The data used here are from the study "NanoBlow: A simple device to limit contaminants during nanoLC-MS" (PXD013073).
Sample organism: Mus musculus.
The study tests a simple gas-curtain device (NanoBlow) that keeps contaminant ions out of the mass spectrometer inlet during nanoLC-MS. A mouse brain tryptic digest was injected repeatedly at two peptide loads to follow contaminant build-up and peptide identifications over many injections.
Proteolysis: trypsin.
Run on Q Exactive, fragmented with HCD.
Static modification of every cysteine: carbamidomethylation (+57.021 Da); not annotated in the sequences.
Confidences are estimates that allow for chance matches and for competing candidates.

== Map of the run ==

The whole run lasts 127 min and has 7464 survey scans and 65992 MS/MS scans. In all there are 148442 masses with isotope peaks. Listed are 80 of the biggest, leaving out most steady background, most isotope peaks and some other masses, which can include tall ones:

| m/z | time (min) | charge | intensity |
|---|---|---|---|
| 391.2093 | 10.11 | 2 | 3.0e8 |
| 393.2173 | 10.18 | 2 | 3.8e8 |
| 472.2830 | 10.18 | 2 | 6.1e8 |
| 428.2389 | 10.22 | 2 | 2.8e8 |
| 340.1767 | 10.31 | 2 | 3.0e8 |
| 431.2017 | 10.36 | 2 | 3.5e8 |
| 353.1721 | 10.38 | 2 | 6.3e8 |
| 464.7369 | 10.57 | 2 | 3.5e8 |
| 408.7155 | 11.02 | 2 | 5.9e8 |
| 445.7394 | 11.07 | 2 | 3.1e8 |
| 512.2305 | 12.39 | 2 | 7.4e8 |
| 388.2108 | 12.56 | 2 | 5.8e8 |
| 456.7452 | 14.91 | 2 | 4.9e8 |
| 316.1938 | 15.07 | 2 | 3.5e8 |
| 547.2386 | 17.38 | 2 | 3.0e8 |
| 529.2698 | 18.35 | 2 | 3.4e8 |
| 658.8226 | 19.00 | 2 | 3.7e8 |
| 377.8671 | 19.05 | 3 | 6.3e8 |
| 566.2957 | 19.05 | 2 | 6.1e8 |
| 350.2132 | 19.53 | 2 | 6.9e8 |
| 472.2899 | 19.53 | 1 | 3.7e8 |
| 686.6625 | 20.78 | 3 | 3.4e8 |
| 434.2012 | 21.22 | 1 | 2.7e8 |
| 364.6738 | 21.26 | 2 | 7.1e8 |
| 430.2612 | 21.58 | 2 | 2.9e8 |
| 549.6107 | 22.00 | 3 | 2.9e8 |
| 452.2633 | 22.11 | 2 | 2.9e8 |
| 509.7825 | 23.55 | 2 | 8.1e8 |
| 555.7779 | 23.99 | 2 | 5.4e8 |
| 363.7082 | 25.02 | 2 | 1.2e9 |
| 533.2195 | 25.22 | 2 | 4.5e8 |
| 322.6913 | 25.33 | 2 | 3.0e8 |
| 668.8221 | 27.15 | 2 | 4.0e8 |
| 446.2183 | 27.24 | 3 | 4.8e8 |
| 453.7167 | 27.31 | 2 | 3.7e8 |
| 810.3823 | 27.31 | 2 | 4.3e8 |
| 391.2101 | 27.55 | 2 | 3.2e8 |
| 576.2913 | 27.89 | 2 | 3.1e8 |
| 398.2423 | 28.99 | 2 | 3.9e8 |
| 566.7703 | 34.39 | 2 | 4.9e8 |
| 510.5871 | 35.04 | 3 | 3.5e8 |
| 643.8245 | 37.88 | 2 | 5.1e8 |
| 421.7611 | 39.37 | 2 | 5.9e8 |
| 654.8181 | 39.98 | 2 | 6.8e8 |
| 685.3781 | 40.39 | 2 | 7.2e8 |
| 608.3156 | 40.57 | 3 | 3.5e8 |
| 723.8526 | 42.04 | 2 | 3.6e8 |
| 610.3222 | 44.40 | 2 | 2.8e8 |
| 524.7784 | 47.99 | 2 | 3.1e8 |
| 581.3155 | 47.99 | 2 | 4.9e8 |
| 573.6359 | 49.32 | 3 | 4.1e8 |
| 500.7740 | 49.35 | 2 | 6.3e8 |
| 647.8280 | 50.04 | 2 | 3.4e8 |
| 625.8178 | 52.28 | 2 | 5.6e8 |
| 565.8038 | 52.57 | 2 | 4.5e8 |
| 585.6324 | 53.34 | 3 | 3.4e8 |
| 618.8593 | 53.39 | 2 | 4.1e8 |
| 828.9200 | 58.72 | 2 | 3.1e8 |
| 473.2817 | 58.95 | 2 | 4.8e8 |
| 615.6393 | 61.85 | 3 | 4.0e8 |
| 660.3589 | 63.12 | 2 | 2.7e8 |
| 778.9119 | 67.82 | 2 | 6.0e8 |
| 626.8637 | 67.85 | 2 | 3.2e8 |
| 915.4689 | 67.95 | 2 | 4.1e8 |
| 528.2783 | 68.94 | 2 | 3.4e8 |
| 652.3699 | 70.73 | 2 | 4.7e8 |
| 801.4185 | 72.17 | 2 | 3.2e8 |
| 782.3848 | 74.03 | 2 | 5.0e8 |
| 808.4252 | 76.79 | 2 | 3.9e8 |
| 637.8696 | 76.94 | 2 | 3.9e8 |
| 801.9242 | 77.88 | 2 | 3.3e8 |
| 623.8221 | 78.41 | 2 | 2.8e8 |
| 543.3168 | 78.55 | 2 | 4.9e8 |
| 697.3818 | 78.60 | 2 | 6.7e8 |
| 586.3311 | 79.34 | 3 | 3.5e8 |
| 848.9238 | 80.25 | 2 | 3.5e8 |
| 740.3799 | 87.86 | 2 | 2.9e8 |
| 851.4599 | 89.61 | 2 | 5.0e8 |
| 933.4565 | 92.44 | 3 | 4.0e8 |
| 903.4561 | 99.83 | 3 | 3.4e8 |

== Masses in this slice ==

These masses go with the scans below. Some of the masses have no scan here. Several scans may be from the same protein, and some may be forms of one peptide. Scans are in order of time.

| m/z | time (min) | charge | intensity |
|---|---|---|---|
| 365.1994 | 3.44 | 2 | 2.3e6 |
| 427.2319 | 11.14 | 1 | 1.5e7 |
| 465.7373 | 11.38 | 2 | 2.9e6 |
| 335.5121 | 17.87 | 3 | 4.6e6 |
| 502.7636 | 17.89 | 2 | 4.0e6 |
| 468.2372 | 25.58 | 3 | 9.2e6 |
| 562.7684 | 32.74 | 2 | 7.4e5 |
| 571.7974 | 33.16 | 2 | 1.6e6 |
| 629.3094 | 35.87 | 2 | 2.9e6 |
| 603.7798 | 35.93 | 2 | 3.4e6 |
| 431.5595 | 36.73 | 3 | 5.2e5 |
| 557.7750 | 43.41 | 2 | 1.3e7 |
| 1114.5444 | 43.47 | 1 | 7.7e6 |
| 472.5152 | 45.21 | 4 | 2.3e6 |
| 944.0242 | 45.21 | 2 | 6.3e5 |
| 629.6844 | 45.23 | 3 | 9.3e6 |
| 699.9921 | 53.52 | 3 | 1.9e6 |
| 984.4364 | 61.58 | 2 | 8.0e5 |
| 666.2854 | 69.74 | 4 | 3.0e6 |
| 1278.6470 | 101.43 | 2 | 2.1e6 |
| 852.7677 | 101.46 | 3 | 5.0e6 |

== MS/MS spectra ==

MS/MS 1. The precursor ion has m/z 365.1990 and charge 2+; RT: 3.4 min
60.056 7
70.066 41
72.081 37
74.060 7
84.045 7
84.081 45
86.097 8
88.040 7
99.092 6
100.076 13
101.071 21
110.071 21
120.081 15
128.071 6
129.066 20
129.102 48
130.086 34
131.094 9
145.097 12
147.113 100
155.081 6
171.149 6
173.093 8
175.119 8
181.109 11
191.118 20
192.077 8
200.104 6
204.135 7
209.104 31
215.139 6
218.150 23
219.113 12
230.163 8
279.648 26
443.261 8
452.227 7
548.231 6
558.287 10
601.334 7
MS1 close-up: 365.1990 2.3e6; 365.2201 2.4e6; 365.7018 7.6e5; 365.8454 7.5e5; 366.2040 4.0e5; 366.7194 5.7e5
Leading candidate: GAASPAQK - toss-up
Fragment annotation: 147.113 y1 | 129.102 y1-H2O | 84.081 imm K-NH3 | 70.066 imm P | 130.086 y1-NH3 | 101.071 a2 | 129.066 b2 | 443.261 y4 | 84.045 imm Q-NH3 | 601.334 y6 | 200.104 b3

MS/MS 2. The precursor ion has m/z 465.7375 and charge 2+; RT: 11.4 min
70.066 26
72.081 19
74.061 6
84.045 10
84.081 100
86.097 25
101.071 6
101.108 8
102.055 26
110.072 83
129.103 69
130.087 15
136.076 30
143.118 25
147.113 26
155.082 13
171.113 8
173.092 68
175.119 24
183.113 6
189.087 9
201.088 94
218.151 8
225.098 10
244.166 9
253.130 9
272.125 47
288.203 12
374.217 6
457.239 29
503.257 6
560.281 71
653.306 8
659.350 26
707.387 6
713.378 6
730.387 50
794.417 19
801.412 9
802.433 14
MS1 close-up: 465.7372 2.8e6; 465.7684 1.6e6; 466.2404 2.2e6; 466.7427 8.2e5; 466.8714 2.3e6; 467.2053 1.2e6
Leading candidate: AEAVGEQAR - near certain
Source protein: Eukaryotic translation initiation factor 3 subunit B (Eif3b, Q8JZQ9)
Fragment annotation: 201.088 b2 | 560.281 y5 | 173.092 a2 | 730.387 y7 | 272.125 b3 | 102.055 imm E | 659.350 y6 | 175.119 y1 | 72.081 imm V | 84.045 imm E-H2O | 374.217 y3 | 503.257 y4 | 101.071 imm Q

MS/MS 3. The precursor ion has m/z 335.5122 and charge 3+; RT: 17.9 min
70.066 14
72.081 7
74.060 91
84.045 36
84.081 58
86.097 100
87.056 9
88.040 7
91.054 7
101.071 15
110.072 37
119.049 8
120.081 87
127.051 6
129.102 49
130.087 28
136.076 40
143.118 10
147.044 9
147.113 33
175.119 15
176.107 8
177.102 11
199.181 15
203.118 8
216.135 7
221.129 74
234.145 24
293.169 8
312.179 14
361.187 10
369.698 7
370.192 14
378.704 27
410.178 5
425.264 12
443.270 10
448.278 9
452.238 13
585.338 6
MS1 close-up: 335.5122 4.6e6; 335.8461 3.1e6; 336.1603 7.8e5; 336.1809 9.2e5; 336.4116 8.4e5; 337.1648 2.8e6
Leading candidate: TFGNHTLSK - near certain
Source protein: Oxidation resistance protein 1 (Oxr1, Q4KMM3)
Fragment annotation: 86.097 imm L/I | 74.060 y1²⁺ | 120.081 imm F | 221.129 a2 | 84.081 imm K-NH3 | 129.102 y1-H2O | 110.072 imm H | 147.113 y1 | 130.087 y1-NH3 | 378.704 y7²⁺ | 234.145 y2 | 370.192 y7-NH3²⁺ | 452.238 y8²⁺ | 448.278 y4 | 87.056 imm N | 293.169 y5²⁺ | 216.135 y2-H2O | 369.698 y7-H2O²⁺ | 585.338 y5 | 410.178 int GNHT

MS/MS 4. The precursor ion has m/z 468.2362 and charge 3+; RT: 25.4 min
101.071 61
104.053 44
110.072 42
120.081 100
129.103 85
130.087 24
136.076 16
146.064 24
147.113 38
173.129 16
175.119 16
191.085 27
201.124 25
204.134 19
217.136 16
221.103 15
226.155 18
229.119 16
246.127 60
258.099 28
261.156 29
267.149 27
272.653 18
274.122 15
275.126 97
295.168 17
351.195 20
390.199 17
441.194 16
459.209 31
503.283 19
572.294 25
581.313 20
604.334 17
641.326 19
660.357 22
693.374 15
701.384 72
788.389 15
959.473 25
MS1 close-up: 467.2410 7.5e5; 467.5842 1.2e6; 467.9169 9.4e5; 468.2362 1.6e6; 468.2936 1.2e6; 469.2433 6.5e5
Leading candidate: MSPKPELTEDQK - very likely
Source protein: Centrin-2 (Cetn2, Q9R1K9)
Fragment annotation: 129.103 y1-H2O | 101.071 imm Q | 104.053 imm M | 147.113 y1 | 191.085 a2 | 959.473 y8 | 130.087 y1-NH3 | 390.199 y3

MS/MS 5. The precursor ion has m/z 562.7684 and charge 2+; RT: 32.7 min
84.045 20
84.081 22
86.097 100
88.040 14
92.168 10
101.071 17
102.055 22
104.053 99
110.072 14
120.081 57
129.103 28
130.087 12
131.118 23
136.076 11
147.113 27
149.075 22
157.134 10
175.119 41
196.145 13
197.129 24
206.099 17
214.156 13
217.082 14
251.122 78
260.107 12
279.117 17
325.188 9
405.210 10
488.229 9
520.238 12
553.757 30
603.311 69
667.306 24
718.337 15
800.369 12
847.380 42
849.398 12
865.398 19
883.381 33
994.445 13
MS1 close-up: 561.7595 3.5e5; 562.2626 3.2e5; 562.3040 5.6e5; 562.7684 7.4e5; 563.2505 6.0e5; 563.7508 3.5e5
Leading candidate: QLSEFDTER - near certain
Source protein: Cortactin-binding protein 2 (Cttnbp2, B9EJA2)
Fragment annotation: 86.097 imm L/I | 120.081 imm F | 175.119 y1 | 883.381 y7 | 553.757 precursor-H2O²⁺ | 667.306 y5 | 102.055 imm E | 84.045 imm E-H2O | 101.071 a1 | 88.040 imm D | 214.156 a2 | 520.238 y4 | 405.210 y3
Probable co-eluting peptide: MFEDPETTR, charge 2, m/z 563.25; its peaks: 279.117 b2 | 603.311 y5 | 718.337 y6 | 847.380 y7 | 994.445 y8

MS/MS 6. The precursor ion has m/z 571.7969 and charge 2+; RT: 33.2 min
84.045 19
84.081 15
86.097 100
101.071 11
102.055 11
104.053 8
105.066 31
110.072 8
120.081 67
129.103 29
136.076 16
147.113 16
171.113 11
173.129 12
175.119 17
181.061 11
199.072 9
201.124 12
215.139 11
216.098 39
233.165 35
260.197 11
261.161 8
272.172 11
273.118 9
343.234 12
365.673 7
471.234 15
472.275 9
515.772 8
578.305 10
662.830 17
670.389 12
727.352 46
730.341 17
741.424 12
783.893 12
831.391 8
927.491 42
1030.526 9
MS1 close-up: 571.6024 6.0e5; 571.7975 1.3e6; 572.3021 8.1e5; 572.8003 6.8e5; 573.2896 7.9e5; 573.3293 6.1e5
Leading candidate: SQGEAVGELPR - near certain
Source protein: 2',3'-cyclic-nucleotide 3'-phosphodiesterase (Cnp, P16330)
Fragment annotation: 86.097 imm L/I | 927.491 y9 | 216.098 b2 | 84.045 imm E-H2O | 175.119 y1 | 741.424 y7 | 670.389 y6 | 272.172 y2 | 102.055 imm E | 101.071 imm Q | 199.072 b2-NH3 | 273.118 b3

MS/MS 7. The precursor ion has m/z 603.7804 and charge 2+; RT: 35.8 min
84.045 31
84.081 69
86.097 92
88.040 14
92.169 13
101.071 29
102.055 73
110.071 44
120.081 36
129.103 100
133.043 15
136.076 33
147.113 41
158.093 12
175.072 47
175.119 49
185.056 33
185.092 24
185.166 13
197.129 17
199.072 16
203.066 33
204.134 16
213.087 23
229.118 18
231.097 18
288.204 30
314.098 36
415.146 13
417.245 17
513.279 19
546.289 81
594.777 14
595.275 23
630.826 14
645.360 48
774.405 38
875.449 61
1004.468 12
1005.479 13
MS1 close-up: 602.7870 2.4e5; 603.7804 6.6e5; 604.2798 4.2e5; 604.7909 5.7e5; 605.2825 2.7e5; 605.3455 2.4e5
Leading candidate: DSETEVEELR - near certain
Source protein: Oxidation resistance protein 1 (Oxr1, Q4KMM3)
Fragment annotation: 86.097 imm L/I | 546.289 y4 | 102.055 imm E | 875.449 y7 | 175.119 y1 | 645.360 y5 | 175.072 a2 | 774.405 y6 | 314.098 b3-H2O | 203.066 b2 | 185.056 b2-H2O | 84.045 imm E-H2O | 288.204 y2 | 213.087 int ET-H2O | 231.097 int ET | 229.118 int EV | 417.245 y3 | 594.777 precursor-H2O²⁺ | 88.040 a1 | 415.146 b4-H2O | 158.093 y1-NH3

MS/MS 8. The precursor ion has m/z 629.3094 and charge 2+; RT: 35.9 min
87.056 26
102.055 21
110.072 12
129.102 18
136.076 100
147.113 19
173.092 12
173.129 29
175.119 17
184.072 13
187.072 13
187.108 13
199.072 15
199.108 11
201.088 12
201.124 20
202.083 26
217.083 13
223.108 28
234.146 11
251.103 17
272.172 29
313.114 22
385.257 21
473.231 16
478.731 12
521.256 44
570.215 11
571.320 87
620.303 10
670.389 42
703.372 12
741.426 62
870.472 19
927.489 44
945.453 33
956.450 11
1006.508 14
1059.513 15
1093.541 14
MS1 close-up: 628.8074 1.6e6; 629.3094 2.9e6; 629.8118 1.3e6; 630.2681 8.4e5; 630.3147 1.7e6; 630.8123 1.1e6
Against scan 6, the neutral mass is about 115.02 Da heavier. Shared peaks include that scan's y1, y2, y6, y7 and y9.
Leading candidate: GGSQ[+0.9840]GEAVGELPR - very likely
Source protein: 2',3'-cyclic-nucleotide 3'-phosphodiesterase (Cnp, P16330)
Fragment annotation: 571.320 y5 | 741.426 y7 | 927.489 y9 | 670.389 y6 | 272.172 y2 | 202.083 b3 | 87.056 a2 | 313.114 b4-H2O | 385.257 y3 | 102.055 imm E | 870.472 y8 | 175.119 y1 | 199.072 int SQ[+0.9840]-H2O | 187.072 int Q[+0.9840]G | 184.072 b3-H2O | 217.083 int SQ[+0.9840] | 173.092 int EA-CO | 201.088 int EA | 570.215 b7-H2O | 620.303 precursor-H2O²⁺

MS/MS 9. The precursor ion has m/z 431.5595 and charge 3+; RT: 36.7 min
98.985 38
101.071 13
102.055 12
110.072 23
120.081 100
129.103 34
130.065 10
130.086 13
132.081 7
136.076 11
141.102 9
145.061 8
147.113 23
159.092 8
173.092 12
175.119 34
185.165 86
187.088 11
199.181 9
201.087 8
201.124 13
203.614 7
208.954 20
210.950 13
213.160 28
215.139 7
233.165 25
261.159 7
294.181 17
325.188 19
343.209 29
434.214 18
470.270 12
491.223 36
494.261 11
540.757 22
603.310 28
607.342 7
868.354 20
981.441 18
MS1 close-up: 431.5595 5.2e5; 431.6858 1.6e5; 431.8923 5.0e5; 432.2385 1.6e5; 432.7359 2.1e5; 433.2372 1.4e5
Leading candidate: VLVLD[-18.0106]DTNHER - long shot / VLVLDD[-18.0106]TNHER - long shot
Source protein: 2',3'-cyclic-nucleotide 3'-phosphodiesterase (Cnp, P16330), if the peptide is right
Fragment annotation (first sequence): 185.165 a2 | 491.223 y8²⁺ | 175.119 y1 | 213.160 b2 | 110.072 imm H | 540.757 y9²⁺ | 868.354 y7 | 981.441 y8 | 102.055 imm E

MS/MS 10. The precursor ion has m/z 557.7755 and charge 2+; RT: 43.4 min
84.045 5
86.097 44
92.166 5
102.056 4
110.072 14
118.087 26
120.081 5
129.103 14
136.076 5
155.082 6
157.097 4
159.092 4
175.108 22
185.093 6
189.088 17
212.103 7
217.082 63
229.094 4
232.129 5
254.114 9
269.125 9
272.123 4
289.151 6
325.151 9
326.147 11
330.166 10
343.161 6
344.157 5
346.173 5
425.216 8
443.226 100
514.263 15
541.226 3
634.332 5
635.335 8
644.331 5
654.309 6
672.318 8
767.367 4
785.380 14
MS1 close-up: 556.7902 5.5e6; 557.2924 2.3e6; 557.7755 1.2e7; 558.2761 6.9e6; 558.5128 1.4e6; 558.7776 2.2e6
Leading candidate: SELPSSAPGGGGV - near certain
Source protein: FXYD domain-containing ion transport regulator 7 (Fxyd7, P59648)
Fragment annotation: 443.226 y6 | 217.082 b2 | 86.097 imm L/I | 118.087 y1 | 175.108 y2 | 189.088 a2 | 514.263 y7 | 785.380 y10 | 326.147 int PGGGG | 330.166 b3 | 254.114 int PSS-H2O | 269.125 int PGGG | 672.318 b7 | 212.103 int PGG | 289.151 y4 | 155.082 int PG | 185.093 int PS | 343.161 int PSSA | 654.309 b7-H2O | 84.045 imm E-H2O | 346.173 y5 | 232.129 y3 | 102.056 imm E | 229.094 int GGGG | 272.123 int PSS | 767.367 y10-H2O | 157.097 y2-H2O

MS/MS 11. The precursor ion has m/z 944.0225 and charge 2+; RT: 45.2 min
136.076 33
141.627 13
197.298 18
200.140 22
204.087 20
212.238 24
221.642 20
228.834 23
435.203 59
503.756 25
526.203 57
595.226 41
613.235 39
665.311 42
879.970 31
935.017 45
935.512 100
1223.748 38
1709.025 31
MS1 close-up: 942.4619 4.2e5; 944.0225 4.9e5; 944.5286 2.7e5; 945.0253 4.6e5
Leading candidate: RPNKPLFTGLVTQCQK - toss-up
Source protein: NAD(P)H-hydrate epimerase (Naxe, Q8K4Z3), if the peptide is right
Fragment annotation: 935.512 precursor-NH3²⁺ | 435.203 y3 | 935.017 precursor-H2O²⁺ | 1223.748 b11

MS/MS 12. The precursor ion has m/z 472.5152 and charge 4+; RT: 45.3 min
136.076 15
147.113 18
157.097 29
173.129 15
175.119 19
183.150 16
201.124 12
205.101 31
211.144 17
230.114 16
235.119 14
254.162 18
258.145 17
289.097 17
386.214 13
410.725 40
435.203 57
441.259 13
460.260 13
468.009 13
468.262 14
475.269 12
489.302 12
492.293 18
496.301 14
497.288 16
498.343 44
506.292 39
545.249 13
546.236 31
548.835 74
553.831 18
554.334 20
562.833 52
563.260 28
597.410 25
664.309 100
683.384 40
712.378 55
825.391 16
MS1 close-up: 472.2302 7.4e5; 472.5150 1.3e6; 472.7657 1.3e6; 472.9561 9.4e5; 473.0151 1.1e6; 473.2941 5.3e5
Leading candidate: RPNKPLFTGLVTQCQK - near certain
Source protein: NAD(P)H-hydrate epimerase (Naxe, Q8K4Z3)
Fragment annotation: 664.309 y5 | 435.203 y3 | 562.833 b10²⁺ | 506.292 b9²⁺ | 546.236 y4-NH3 | 563.260 y4 | 554.334 b10-H2O²⁺ M+1 | 147.113 y1 | 553.831 b10-H2O²⁺ | 254.162 b2 | 289.097 int QC | 211.144 int PL | 258.145 y2-NH3 | 183.150 int PL-CO | 230.114 int TQ | 497.288 b9-H2O²⁺ | 173.129 int VT-CO | 468.262 precursor-H2O⁴⁺ M+1 | 496.301 b4 | 545.249 y4-H2O | 468.009 precursor-H2O⁴⁺ | 201.124 int VT

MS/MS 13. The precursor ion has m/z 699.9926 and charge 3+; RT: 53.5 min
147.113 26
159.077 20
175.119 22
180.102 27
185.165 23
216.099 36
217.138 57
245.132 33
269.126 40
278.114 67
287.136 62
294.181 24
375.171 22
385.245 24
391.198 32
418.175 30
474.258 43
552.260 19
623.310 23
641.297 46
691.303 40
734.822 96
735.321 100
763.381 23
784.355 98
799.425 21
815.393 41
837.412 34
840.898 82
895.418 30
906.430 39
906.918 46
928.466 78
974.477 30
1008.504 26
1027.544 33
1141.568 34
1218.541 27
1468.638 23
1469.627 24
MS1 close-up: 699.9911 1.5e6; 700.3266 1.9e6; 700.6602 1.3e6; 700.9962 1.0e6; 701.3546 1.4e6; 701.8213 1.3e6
Leading candidate: ASQMIVSYDEHDVNNTFK - near certain
Source protein: Rap1 GTPase-activating protein 2 (Rap1gap2, Q5SVL6)
Fragment annotation: 735.321 y12²⁺ M+1 | 784.355 y13²⁺ | 734.822 y12²⁺ | 840.898 y14²⁺ | 287.136 b3 | 217.138 int MI-CO | 691.303 y11²⁺ | 269.126 b3-H2O | 216.099 int SQ | 837.412 y7 | 245.132 int MI | 974.477 y8 | 418.175 b4 | 1218.541 y10 | 147.113 y1 | 294.181 y2 | 1468.638 y12 | 623.310 y5 | 159.077 b2 | 552.260 y9²⁺

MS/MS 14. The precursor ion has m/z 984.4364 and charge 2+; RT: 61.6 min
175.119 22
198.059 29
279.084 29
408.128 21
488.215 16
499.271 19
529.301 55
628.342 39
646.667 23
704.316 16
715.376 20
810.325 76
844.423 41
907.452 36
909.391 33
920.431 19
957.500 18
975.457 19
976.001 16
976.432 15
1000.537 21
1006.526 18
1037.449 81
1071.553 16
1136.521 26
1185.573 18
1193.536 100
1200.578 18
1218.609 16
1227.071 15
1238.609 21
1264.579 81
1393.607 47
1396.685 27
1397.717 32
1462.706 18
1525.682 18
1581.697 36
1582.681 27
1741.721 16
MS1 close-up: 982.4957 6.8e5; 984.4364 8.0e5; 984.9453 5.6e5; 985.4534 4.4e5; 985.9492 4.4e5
Leading candidate: LLCGMEAGVQVSCMQER - very likely
Source protein: Syntaphilin (Snph, Q80U23)
Fragment annotation: 1193.536 y10 | 1037.449 y8 | 1264.579 y11 | 810.325 y6 | 1393.607 y12 | 1581.697 y14 | 909.391 y7 | 1136.521 y9 | 175.119 y1 | 975.457 precursor-H2O²⁺ | 1741.721 y15 | 704.316 b6

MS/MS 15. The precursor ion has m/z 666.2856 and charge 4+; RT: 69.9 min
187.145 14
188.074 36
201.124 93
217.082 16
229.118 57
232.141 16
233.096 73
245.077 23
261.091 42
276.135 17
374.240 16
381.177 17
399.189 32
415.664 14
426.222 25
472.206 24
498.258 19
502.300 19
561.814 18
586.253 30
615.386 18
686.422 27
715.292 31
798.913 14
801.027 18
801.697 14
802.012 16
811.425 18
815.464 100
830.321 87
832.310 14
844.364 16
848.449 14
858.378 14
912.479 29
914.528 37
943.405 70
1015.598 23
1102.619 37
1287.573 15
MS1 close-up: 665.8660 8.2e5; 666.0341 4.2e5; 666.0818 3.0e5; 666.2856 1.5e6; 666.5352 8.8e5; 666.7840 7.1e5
Leading candidate: MEDEEELAHQ[+0.9840]YETIIDECGHGR - toss-up / MEDEEELAHQYETIIDECGHGR selected as M+1 - long shot
Source protein: Synaptic vesicle glycoprotein 2B (Sv2b, Q8BG39), if the peptide is right
Fragment annotation (first sequence): 830.321 y7 | 233.096 a2 | 943.405 y8 | 261.091 b2 | 715.292 y6 | 586.253 y5 | 426.222 y4 | 472.206 y8²⁺ | 844.364 y21³⁺ | 232.141 y2 | 858.378 y14²⁺ | 415.664 y7²⁺

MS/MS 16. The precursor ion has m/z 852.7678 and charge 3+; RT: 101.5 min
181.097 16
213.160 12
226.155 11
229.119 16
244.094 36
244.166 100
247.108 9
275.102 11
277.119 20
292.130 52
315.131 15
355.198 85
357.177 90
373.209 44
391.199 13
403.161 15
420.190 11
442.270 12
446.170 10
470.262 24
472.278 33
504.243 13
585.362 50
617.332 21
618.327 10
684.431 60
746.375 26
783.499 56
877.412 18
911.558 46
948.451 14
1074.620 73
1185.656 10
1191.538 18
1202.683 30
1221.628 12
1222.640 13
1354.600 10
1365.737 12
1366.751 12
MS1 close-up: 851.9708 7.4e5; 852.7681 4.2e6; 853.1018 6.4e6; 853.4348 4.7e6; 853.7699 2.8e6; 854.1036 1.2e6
Leading candidate: LDQLFEMADQYQYQVVLVEPK - near certain
Source protein: 2',3'-cyclic-nucleotide 3'-phosphodiesterase (Cnp, P16330)
Fragment annotation: 244.166 y2 | 357.177 b3 | 355.198 y3-H2O | 1074.620 y9 | 684.431 y6 | 783.499 y7 | 292.130 int QY | 585.362 y5 | 911.558 y8 | 373.209 y3 | 244.094 int DQ | 472.278 y4 | 1202.683 y10 | 746.375 b6 | 470.262 b4 | 617.332 b5 | 277.119 int FE | 1191.538 b10 | 877.412 b7 | 229.119 b2 | 315.131 int ADQ | 948.451 b8 | 391.199 int YQV | 504.243 int DQLF | 213.160 int VL | 1366.751 y11 M+1 | 442.270 a4 | 1365.737 y11 | 420.190 int QYQ | 226.155 y2-H2O | 1185.656 y10-NH3 | 446.170 int MADQ | 1354.600 b11

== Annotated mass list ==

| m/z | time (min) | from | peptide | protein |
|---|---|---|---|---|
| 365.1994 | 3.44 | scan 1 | GAASPAQK (uncertain) | - |
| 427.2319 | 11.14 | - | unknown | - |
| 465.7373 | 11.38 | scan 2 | AEAVGEQAR | Eif3b |
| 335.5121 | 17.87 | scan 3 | TFGNHTLSK | Oxr1 |
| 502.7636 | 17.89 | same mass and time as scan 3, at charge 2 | TFGNHTLSK | Oxr1 |
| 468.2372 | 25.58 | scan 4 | MSPKPELTEDQK | Cetn2 |
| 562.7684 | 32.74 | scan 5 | QLSEFDTER | Cttnbp2 |
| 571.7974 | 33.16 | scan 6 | SQGEAVGELPR | Cnp |
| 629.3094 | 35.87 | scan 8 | GGSQ[+0.9840]GEAVGELPR | Cnp |
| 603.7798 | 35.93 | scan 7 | DSETEVEELR | Oxr1 |
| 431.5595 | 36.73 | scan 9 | VLVLD[-18.0106]DTNHER (only a guess) | Cnp, if the peptide is right |
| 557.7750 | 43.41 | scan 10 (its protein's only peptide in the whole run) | SELPSSAPGGGGV | Fxyd7 (rests on one peptide) |
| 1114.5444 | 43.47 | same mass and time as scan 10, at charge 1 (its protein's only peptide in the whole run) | SELPSSAPGGGGV | Fxyd7 (rests on one peptide) |
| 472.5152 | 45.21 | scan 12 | RPNKPLFTGLVTQCQK | Naxe |
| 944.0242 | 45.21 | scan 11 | RPNKPLFTGLVTQCQK (uncertain) | Naxe, if the peptide is right |
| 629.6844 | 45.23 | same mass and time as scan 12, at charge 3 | RPNKPLFTGLVTQCQK | Naxe |
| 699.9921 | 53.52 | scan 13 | ASQMIVSYDEHDVNNTFK | Rap1gap2 |
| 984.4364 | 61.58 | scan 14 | LLCGMEAGVQVSCMQER | Snph |
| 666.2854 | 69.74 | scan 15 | MEDEEELAHQ[+0.9840]YETIIDECGHGR (only a guess) | Sv2b, if the peptide is right |
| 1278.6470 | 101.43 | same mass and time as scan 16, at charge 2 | LDQLFEMADQYQYQVVLVEPK | Cnp |
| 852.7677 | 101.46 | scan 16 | LDQLFEMADQYQYQVVLVEPK | Cnp |

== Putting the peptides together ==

- Scans 3 and 7: 2 peptides of Oxidation resistance protein 1 (Oxr1, Q4KMM3). These scans cover residues 487-496 and 843-851 of its 866 residues.
- Scans 6, 8 and 16: 3 peptides of 2',3'-cyclic-nucleotide 3'-phosphodiesterase (Cnp, P16330). These scans cover residues 130-150 and 356-368 of its 420 residues. Scan 9 may belong here too.